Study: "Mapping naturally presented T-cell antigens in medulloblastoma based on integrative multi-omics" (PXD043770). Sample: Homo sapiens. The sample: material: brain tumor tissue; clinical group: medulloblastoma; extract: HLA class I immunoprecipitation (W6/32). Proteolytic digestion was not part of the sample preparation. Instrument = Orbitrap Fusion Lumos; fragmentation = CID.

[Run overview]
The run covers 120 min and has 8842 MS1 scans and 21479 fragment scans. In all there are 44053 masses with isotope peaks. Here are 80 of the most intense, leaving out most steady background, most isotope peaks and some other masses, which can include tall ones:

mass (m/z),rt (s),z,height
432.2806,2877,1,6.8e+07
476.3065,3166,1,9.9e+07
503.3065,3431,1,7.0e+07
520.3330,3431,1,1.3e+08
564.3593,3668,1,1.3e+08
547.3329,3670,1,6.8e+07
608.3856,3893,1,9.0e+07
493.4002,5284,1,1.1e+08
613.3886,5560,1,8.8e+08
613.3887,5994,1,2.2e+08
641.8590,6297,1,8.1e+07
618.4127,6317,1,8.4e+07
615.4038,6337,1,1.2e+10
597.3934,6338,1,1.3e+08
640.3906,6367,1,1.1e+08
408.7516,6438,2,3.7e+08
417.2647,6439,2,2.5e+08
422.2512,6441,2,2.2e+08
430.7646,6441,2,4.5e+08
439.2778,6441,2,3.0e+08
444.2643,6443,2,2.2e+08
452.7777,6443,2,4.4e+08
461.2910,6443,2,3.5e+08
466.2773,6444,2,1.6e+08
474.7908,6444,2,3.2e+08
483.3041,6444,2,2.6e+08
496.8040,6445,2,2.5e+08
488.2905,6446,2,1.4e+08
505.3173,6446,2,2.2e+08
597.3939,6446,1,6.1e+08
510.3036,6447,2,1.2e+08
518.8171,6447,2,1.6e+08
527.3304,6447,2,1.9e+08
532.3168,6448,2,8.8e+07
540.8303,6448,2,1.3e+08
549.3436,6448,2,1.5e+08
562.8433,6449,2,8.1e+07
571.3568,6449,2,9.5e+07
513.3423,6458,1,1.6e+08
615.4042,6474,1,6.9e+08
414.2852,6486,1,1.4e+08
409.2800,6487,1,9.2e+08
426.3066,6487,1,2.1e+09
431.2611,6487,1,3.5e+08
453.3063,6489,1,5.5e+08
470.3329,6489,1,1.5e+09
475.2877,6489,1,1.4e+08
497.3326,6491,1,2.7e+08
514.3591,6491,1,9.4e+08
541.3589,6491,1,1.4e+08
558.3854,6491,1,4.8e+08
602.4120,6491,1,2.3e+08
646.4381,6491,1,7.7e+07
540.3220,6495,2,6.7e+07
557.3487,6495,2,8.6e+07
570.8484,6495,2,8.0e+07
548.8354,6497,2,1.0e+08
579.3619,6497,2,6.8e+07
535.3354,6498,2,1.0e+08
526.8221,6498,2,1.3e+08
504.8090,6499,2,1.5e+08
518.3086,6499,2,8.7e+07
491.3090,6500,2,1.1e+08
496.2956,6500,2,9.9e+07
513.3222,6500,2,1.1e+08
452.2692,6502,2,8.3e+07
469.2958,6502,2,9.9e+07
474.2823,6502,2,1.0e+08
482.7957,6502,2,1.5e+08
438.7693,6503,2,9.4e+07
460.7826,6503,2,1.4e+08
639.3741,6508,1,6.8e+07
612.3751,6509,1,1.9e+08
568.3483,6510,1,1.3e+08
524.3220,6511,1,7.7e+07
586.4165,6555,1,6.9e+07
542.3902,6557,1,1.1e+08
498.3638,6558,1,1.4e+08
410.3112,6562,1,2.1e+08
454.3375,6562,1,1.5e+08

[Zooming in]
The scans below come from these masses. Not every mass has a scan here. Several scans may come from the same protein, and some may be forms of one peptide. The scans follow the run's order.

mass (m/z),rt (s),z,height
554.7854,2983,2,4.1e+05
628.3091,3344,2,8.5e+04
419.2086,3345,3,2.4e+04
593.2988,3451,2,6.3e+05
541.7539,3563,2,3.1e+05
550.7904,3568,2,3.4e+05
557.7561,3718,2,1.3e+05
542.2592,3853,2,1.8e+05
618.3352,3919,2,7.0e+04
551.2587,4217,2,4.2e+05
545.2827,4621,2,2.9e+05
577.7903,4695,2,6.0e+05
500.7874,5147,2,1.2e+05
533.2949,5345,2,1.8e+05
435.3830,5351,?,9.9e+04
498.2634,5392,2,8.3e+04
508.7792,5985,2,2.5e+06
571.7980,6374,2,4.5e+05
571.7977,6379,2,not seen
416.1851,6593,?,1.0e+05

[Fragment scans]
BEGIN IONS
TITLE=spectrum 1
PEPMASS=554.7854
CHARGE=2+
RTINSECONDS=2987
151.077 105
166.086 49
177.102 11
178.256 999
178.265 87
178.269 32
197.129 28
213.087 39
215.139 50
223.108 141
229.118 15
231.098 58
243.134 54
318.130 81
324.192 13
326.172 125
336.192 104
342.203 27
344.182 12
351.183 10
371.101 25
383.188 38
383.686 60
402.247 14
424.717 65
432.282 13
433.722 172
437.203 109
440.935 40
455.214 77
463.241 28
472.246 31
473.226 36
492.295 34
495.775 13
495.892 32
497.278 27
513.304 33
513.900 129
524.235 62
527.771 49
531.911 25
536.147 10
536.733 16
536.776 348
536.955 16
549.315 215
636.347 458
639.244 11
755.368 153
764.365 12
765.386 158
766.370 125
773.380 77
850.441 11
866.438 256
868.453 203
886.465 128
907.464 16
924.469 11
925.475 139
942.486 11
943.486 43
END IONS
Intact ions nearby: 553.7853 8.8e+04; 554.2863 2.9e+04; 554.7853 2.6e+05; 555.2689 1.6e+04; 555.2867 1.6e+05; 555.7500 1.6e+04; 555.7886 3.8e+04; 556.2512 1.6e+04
Peak labels: 166.086 [y1] | 223.108 [y2] | 336.192 [y3] | 492.295 [y4] | 549.315 [y5] | 636.347 [y6] | 765.386 [y7] | 866.438 [y8] | 433.722 [y8^2] | 243.134 [b2] | 344.182 [b3] | 473.226 [b4] | 773.380 [b7] | 886.465 [b8] | 943.486 [b9] | 472.246 [b9^2] | 424.717 [y8-18^2] | 326.172 [b3-18] | 455.214 [b4-18] | 755.368 [b7-18] | 868.453 [b8-18] | 925.475 [b9-18] | 463.241 [b9-18^2] | 215.139 [a2] | 213.087 [internal-TE-18] | 231.098 [internal-TE] | 318.130 [internal-TES]
Peptide call: EITESGRIGF
Probability correct: 0.99
Protein: Integrin beta-2 (ITGB2, P05107)

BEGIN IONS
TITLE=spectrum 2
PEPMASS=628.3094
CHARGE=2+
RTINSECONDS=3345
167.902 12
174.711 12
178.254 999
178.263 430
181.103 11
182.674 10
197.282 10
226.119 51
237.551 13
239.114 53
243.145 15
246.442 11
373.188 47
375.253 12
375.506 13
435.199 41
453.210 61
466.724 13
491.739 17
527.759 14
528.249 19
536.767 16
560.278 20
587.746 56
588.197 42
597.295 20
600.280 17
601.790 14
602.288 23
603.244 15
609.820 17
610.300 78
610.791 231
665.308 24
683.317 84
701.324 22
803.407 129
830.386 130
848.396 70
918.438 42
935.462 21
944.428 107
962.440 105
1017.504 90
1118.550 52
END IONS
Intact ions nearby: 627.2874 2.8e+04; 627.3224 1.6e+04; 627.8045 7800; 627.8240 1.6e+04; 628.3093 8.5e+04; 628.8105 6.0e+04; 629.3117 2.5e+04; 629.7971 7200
Peak labels: 803.407 [y6] | 918.438 [y7] | 1017.504 [y8] | 1118.550 [y9] | 239.114 [b2] | 453.210 [b4] | 600.280 [b5] | 701.324 [b6] | 848.396 [b7] | 962.440 [b8] | 435.199 [b4-18] | 683.317 [b6-18] | 830.386 [b7-18] | 944.428 [b8-18] | 536.767 [b9-18^2]
Peptide call: HTVDFTFNKF
Probability correct: 0.99
Protein: Integrin beta-5 (ITGB5, P18084)

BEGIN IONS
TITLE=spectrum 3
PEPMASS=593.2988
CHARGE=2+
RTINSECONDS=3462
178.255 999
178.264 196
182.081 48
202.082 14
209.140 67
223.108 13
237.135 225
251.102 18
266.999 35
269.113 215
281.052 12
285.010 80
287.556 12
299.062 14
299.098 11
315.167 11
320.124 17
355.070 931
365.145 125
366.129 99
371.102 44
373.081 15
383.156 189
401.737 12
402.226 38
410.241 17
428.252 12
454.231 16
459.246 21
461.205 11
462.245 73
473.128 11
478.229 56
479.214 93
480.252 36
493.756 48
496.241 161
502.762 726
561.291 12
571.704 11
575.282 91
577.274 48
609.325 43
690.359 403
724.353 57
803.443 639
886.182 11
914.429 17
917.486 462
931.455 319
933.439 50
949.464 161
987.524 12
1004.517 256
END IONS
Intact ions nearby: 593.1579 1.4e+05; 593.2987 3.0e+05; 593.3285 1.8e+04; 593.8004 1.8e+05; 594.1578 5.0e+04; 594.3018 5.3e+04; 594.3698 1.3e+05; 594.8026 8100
Peak labels: 182.081 [y1] | 269.113 [y2] | 383.156 [y3] | 496.241 [y4] | 609.325 [y5] | 724.353 [y6] | 949.464 [y9] | 237.135 [b2] | 462.245 [b5] | 577.274 [b6] | 690.359 [b7] | 803.443 [b8] | 402.226 [b8^2] | 917.486 [b9] | 459.246 [b9^2] | 1004.517 [b10] | 502.762 [b10^2] | 251.102 [y2-18] | 365.145 [y3-18] | 366.129 [y3-17] | 478.229 [y4-18] | 479.214 [y4-17] | 931.455 [y9-18] | 493.756 [b10-18^2] | 209.140 [a2] | 202.082 [internal-NS] | 315.167 [internal-LNS] | 428.252 [internal-ILNS] | 454.231 [internal-PGADI]
Peptide call: HVPGADILNSY
Probability correct: 0.99
Protein: ETS-related transcription factor Elf-1 (ELF1, P32519)

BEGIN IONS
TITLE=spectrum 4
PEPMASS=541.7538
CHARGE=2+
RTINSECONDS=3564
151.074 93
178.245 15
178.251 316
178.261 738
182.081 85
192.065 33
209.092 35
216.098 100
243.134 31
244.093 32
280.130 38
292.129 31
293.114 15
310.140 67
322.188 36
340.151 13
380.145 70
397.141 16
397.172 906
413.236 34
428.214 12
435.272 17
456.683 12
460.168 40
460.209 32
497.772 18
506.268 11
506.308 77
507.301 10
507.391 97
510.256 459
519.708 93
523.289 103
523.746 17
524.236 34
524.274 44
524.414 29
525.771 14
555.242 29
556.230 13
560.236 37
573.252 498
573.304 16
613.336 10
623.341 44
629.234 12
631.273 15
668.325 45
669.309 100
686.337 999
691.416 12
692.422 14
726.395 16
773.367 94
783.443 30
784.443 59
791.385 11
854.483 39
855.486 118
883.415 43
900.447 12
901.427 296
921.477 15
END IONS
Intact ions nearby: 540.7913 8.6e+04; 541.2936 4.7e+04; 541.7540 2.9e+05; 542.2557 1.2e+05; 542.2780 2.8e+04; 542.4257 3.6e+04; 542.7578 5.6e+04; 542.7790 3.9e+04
Peak labels: 182.081 [y1] | 310.140 [y2] | 397.172 [y3] | 510.256 [y4] | 623.341 [y5] | 244.093 [b2] | 460.168 [b4] | 573.252 [b5] | 686.337 [b6] | 773.367 [b7] | 901.427 [b8] | 292.129 [y2-18] | 293.114 [y2-17] | 380.145 [y3-17] | 555.242 [b5-18] | 556.230 [b5-17] | 668.325 [b6-18] | 669.309 [b6-17] | 883.415 [b8-18] | 216.098 [a2]
Peptide call: NETDILSQY
Probability correct: 0.99
Protein: Metastasis-associated protein MTA2 (MTA2, O94776)

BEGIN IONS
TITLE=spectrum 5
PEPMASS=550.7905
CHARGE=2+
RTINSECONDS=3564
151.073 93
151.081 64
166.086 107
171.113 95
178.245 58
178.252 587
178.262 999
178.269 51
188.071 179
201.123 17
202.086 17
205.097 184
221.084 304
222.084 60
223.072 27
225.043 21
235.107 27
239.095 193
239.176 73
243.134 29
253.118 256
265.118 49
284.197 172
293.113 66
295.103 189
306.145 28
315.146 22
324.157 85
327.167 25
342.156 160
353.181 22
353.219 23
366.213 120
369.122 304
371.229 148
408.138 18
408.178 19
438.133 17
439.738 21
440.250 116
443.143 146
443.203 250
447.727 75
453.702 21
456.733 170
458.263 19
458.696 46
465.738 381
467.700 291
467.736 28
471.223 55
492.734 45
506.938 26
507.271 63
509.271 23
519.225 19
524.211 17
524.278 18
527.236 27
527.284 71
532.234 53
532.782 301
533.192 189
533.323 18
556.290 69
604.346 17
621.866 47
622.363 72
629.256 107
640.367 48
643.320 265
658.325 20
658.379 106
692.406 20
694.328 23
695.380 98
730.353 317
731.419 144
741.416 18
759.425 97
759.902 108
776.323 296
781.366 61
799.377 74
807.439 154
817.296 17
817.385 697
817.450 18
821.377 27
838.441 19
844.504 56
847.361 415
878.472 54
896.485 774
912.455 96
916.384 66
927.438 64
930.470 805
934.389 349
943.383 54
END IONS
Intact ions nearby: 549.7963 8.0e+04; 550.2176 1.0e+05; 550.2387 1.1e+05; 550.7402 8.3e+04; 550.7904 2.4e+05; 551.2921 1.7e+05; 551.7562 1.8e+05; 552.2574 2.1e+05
Peak labels: 205.097 [y1] | 342.156 [y2] | 443.203 [y3] | 556.290 [y4] | 643.320 [y5] | 730.353 [y6] | 817.385 [y7] | 930.470 [y8] | 465.738 [y8^2] | 171.113 [b2] | 284.197 [b3] | 371.229 [b4] | 458.263 [b5] | 658.379 [b7] | 759.425 [b8] | 896.485 [b9] | 799.377 [y7-18] | 912.455 [y8-18] | 456.733 [y8-18^2] | 353.219 [b4-18] | 440.250 [b5-18] | 527.284 [b6-18] | 640.367 [b7-18] | 741.416 [b8-18] | 878.472 [b9-18] | 439.738 [b9-18^2] | 201.123 [internal-LS]
Peptide call: AVLSSSLTHW
Probability correct: 0.99
Protein: Ragulator complex protein LAMTOR1 (LAMTOR1, Q6IAA8)

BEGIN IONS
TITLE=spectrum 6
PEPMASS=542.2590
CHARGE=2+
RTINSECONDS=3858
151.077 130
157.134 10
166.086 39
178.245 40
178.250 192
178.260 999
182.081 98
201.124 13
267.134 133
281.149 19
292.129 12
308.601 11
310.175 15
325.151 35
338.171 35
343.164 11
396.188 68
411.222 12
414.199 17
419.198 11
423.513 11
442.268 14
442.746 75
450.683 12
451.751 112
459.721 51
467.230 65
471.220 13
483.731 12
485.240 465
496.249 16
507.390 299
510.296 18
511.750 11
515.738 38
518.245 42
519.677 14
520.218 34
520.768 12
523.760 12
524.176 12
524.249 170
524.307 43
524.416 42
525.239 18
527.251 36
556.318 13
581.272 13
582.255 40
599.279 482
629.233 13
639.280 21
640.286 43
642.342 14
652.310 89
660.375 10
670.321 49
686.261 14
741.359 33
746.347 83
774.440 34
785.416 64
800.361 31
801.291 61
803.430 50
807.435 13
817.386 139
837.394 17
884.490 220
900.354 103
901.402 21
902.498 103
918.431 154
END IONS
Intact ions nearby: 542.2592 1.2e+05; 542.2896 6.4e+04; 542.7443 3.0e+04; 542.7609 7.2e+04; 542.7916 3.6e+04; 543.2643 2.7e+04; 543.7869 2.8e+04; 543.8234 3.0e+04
Peak labels: 166.086 [y1] | 267.134 [y2] | 338.171 [y3] | 485.240 [y4] | 670.321 [y6] | 741.359 [y7] | 343.164 [b3] | 414.199 [b4] | 471.220 [b5] | 599.279 [b6] | 746.347 [b7] | 817.386 [b8] | 918.431 [b9] | 467.230 [y4-18] | 652.310 [y6-18] | 837.394 [y8-18] | 325.151 [b3-18] | 396.188 [b4-18] | 581.272 [b6-18] | 582.255 [b6-17] | 800.361 [b8-17] | 901.402 [b9-17] | 201.124 [a2]
Peptide call: EVNAGQFATF
Probability correct: 0.99
Protein: Receptor-type tyrosine-protein phosphatase mu (PTPRM, P28827)

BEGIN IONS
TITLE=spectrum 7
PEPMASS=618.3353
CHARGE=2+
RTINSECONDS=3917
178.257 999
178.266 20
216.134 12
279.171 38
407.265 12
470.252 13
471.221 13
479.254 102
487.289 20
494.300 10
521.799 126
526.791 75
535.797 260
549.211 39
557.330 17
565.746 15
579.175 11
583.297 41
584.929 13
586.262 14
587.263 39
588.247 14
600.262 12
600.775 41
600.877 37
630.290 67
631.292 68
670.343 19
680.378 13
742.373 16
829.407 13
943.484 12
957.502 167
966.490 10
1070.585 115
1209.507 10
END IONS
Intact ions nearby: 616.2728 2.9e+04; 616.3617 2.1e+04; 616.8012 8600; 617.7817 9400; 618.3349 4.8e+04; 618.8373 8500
Peak labels: 279.171 [y2] | 407.265 [y3] | 494.300 [y4] | 471.221 [b5] | 742.373 [b8] | 829.407 [b9] | 957.502 [b10] | 479.254 [b10^2] | 1070.585 [b11] | 535.797 [b11^2] | 470.252 [b10-18^2] | 526.791 [b11-18^2]
Peptide call: GVDAQGTLSKIF
Probability correct: 0.90
Protein: Myelin basic protein (MBP, P02686)

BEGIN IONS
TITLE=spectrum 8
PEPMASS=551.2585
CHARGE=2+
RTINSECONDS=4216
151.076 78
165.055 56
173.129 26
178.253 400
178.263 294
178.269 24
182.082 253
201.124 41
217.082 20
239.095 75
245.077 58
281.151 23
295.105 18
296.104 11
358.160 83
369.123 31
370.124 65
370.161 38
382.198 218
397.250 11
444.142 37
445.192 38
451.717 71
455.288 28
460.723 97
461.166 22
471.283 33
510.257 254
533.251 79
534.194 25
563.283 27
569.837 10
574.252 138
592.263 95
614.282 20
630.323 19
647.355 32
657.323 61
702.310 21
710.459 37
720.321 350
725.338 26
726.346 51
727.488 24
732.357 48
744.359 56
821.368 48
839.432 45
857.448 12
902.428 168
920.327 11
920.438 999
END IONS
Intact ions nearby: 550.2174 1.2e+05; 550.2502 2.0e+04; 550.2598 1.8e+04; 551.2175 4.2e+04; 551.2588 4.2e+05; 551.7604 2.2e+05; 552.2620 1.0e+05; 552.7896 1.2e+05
Peak labels: 182.082 [y1] | 281.151 [y2] | 382.198 [y3] | 510.257 [y4] | 657.323 [y5] | 744.359 [y6] | 857.448 [y7] | 245.077 [b2] | 358.160 [b3] | 445.192 [b4] | 592.263 [b5] | 720.321 [b6] | 821.368 [b7] | 920.438 [b8] | 726.346 [y6-18] | 839.432 [y7-18] | 574.252 [b5-18] | 702.310 [b6-18] | 902.428 [b8-18] | 217.082 [a2] | 173.129 [internal-IS-28] | 201.124 [internal-IS]
Peptide call: DEISFQTVY
Probability correct: 0.99
Protein: Arf-GAP with GTPase, ANK repeat and PH domain-containing protein 1 (AGAP1, Q9UPQ3) (or a close relative)

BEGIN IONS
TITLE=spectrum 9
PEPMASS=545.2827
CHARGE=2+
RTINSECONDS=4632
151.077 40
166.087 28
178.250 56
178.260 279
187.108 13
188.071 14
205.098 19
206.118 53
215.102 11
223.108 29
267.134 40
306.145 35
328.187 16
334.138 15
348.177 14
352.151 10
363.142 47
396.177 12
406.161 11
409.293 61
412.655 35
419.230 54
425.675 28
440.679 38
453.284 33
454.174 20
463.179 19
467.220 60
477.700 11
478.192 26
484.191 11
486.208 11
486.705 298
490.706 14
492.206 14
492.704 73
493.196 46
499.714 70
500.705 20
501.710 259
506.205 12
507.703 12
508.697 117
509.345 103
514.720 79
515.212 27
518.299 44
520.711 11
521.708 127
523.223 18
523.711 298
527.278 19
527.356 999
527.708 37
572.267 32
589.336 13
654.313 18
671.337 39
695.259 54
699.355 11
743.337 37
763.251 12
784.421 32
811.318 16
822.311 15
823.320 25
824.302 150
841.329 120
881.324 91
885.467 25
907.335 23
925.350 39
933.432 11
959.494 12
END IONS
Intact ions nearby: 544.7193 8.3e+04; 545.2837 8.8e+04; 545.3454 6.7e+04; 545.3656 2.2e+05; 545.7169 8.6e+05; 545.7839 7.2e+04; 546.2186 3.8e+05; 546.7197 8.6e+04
Peak labels: 205.098 [y1] | 306.145 [y2] | 419.230 [y3] | 518.299 [y4] | 589.336 [y5] | 572.267 [b6] | 671.337 [b7] | 784.421 [b8] | 885.467 [b9] | 654.313 [b7-17]
Peptide call: ESIGNAVLTW
Probability correct: 0.90
Protein: TBC1 domain family member 14 (TBC1D14, Q9P2M4)

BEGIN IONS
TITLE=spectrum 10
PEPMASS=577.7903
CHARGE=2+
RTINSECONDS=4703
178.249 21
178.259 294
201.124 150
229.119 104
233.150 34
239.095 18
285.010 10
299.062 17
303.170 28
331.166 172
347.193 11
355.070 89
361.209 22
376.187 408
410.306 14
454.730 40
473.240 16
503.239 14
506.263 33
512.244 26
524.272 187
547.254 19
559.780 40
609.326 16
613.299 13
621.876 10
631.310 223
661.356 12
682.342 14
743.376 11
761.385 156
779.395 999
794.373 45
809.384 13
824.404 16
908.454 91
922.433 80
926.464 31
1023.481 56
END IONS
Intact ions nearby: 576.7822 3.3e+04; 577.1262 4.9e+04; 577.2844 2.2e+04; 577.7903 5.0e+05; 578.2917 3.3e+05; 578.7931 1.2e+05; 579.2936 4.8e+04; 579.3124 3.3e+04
Peak labels: 233.150 [y2] | 361.209 [y3] | 524.272 [y4] | 682.342 [y6] | 779.395 [y7] | 926.464 [y8] | 229.119 [b2] | 376.187 [b3] | 473.240 [b4] | 631.310 [b6] | 794.373 [b7] | 922.433 [b8] | 1023.481 [b9] | 506.263 [y4-18] | 761.385 [y7-18] | 908.454 [y8-18] | 613.299 [b6-18] | 201.124 [a2] | 547.254 [internal-PGTYQ]
Peptide call: DIFPGTYQTL
Probability correct: 0.99
Protein: Ceruloplasmin (CP, P00450)

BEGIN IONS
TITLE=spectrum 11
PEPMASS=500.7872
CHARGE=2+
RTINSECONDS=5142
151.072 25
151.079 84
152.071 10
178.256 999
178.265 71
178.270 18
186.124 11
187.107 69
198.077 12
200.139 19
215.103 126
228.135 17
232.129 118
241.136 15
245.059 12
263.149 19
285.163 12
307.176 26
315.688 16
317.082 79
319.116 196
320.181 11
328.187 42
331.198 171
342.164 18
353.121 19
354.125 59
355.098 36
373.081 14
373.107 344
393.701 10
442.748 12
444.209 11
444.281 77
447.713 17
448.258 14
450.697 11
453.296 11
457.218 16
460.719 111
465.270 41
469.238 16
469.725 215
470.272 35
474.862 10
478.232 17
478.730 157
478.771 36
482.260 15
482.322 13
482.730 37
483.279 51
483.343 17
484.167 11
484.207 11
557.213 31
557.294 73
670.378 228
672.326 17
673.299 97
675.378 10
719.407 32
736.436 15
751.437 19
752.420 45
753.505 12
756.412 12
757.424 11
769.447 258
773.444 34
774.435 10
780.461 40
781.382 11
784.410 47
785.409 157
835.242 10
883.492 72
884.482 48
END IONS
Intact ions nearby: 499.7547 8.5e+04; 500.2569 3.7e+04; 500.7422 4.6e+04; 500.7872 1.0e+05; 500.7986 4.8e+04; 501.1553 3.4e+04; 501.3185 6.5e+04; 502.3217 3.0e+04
Peak labels: 232.129 [y2] | 331.198 [y3] | 444.281 [y4] | 773.444 [y7] | 228.135 [b2] | 444.209 [b4] | 557.294 [b5] | 670.378 [b6] | 769.447 [b7] | 883.492 [b8] | 215.103 [y2-17] | 756.412 [y7-17] | 751.437 [b7-18] | 752.420 [b7-17] | 200.139 [a2]
Peptide call: NLTDLLVNV
Probability correct: 0.99
Protein: Vascular endothelial growth factor receptor 3 (FLT4, P35916)

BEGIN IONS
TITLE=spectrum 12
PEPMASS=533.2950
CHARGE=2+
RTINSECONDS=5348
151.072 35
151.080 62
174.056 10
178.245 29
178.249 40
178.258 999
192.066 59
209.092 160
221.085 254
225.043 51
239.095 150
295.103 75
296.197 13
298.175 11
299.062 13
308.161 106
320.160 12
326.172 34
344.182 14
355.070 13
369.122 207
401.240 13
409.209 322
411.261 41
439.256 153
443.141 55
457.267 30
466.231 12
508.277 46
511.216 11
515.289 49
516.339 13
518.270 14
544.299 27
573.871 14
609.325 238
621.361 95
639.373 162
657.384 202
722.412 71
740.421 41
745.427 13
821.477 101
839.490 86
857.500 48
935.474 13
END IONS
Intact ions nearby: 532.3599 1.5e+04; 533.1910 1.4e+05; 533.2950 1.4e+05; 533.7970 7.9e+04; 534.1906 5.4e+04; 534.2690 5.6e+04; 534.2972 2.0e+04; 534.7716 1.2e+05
Peak labels: 344.182 [y3] | 457.267 [y4] | 544.299 [y5] | 657.384 [y6] | 409.209 [b4] | 609.325 [b6] | 722.412 [b7] | 326.172 [y3-18] | 439.256 [y4-18] | 639.373 [y6-18] | 298.175 [internal-PIS] | 411.261 [internal-PISI]
Peptide call: DPVPISIPEV
Probability correct: 0.85
Protein: PGC-1 and ERR-induced regulator in muscle protein 1 (PERM1, Q5SV97)

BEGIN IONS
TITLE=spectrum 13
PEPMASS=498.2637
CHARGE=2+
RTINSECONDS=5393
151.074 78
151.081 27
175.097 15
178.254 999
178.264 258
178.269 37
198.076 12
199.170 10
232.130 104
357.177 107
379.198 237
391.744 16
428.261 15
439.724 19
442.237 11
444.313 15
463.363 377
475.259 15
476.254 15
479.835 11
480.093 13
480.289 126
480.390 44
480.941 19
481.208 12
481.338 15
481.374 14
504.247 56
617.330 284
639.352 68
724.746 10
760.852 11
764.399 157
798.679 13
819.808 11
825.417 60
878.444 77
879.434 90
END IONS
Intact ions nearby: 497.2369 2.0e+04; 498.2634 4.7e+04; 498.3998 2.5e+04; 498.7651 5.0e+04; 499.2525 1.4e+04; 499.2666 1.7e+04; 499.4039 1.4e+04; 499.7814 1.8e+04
Peak labels: 232.130 [y2] | 379.198 [y3] | 639.352 [y5] | 825.417 [y7] | 357.177 [b4] | 504.247 [b5] | 617.330 [b6] | 764.399 [b7] | 878.444 [b8] | 475.259 [y4-17] | 476.254 [a5]
Peptide call: AVADFLFNV
Probability correct: 0.99
Protein: Chemerin-like receptor 1 (CMKLR1, Q99788)

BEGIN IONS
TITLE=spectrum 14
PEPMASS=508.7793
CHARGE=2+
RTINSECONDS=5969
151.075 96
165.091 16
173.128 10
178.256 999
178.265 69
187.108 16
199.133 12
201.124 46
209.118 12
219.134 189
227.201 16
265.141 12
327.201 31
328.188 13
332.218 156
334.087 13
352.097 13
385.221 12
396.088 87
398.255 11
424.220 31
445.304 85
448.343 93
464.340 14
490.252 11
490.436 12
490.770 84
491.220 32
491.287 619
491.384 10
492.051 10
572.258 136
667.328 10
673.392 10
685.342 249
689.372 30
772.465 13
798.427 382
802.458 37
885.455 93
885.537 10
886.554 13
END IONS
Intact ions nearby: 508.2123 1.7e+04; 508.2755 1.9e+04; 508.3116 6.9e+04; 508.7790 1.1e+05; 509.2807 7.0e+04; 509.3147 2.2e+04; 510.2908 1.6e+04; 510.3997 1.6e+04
Peak labels: 219.134 [y2] | 332.218 [y3] | 445.304 [y4] | 689.372 [y6] | 802.458 [y7] | 328.188 [b3] | 572.258 [b5] | 685.342 [b6] | 798.427 [b7] | 885.455 [b8] | 201.124 [y2-18] | 667.328 [b6-18] | 187.108 [a2]
Peptide call: DVIDEIISL
Probability correct: 0.99
Protein: Transcription factor E3 (TFE3, P19532)

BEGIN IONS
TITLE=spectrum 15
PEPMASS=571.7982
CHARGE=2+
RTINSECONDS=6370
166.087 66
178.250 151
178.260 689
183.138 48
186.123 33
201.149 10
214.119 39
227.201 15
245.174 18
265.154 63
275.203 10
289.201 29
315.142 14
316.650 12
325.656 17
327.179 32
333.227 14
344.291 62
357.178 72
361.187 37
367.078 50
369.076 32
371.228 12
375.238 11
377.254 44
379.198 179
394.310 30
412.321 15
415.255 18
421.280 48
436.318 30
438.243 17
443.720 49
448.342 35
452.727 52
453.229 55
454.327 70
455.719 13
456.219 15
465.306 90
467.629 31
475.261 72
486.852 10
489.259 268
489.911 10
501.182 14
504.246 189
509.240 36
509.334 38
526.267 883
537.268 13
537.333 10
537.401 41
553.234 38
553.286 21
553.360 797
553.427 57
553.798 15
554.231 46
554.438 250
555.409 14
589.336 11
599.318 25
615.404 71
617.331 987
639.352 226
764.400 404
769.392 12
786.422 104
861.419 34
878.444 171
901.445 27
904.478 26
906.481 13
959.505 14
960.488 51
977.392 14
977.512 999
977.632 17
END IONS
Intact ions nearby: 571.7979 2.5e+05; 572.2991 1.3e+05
Compared with scan 13, the neutral mass is about 147.07 Da heavier. Recurring here: that scan's b4, b5, b6, b7 and b8. Shifted by that mass: that scan's y2 to 379.198 (y3 here), y3 to 526.267 (y4 here), y5 to 786.422 (y6 here).
Peak labels: 166.087 [y1] | 265.154 [y2] | 379.198 [y3] | 526.267 [y4] | 639.352 [y5] | 786.422 [y6] | 901.445 [y7] | 357.178 [b4] | 504.246 [b5] | 617.331 [b6] | 764.400 [b7] | 878.444 [b8] | 977.512 [b9] | 361.187 [y3-18] | 509.240 [y4-17] | 769.392 [y6-17] | 599.318 [b6-18] | 861.419 [b8-17] | 959.505 [b9-18] | 960.488 [b9-17] | 589.336 [a6] | 186.123 [internal-NV-28] | 214.119 [internal-NV]
Peptide call: AVADFLFNVF
Probability correct: 0.99
Protein: Chemerin-like receptor 1 (CMKLR1, Q99788)

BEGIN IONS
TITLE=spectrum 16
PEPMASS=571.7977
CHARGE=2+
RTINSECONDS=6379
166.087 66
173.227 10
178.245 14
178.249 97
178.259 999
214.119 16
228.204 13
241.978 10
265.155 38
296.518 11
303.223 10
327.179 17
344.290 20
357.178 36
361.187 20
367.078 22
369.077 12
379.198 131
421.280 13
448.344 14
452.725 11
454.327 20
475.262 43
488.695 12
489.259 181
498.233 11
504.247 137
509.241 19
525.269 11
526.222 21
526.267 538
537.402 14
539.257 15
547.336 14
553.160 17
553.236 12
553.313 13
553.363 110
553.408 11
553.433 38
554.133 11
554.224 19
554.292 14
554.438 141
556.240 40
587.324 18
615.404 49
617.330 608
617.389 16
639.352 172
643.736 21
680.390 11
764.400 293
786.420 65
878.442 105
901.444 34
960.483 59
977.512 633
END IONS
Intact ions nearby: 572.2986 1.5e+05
Same precursor as scan 15 and at about the same time. The peaks in common include that scan's b9, y1, y2, y3, y4, y5, y6 and y7.
Peak labels: 166.087 [y1] | 265.155 [y2] | 379.198 [y3] | 526.267 [y4] | 639.352 [y5] | 786.420 [y6] | 901.444 [y7] | 357.178 [b4] | 504.247 [b5] | 617.330 [b6] | 764.400 [b7] | 878.442 [b8] | 977.512 [b9] | 361.187 [y3-18] | 509.241 [y4-17] | 960.483 [b9-17] | 214.119 [internal-NV]
Peptide call: AVADFLFNVF
Probability correct: 0.99
Protein: Chemerin-like receptor 1 (CMKLR1, Q99788)

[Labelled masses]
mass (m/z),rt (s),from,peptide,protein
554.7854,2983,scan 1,EITESGRIGF,ITGB2
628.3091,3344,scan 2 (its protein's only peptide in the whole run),HTVDFTFNKF,ITGB5 (rests on one peptide)
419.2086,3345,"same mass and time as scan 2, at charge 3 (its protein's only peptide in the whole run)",HTVDFTFNKF,ITGB5 (rests on one peptide)
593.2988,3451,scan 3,HVPGADILNSY,ELF1
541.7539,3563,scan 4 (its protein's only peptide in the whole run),NETDILSQY,MTA2 (rests on one peptide)
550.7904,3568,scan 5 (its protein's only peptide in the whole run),AVLSSSLTHW,LAMTOR1 (rests on one peptide)
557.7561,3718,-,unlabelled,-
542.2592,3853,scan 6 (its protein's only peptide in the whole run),EVNAGQFATF,PTPRM (rests on one peptide)
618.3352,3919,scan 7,GVDAQGTLSKIF,MBP
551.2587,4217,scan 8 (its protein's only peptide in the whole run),DEISFQTVY,AGAP1 (or a close relative) (rests on one peptide)
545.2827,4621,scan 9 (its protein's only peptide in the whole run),ESIGNAVLTW,TBC1D14 (rests on one peptide)
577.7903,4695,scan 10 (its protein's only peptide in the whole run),DIFPGTYQTL,CP (rests on one peptide)
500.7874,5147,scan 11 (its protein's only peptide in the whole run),NLTDLLVNV,FLT4 (rests on one peptide)
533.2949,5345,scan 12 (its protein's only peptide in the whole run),DPVPISIPEV,PERM1 (rests on one peptide)
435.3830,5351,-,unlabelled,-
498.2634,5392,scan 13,AVADFLFNV,CMKLR1
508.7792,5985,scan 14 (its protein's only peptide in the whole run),DVIDEIISL,TFE3 (rests on one peptide)
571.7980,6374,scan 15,AVADFLFNVF,CMKLR1
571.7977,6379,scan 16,AVADFLFNVF,CMKLR1
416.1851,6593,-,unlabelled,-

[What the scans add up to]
- Scans 13, 15 and 16: 2 peptides of Chemerin-like receptor 1 (CMKLR1, Q99788). These scans cover residues 82-91 of its 373 residues.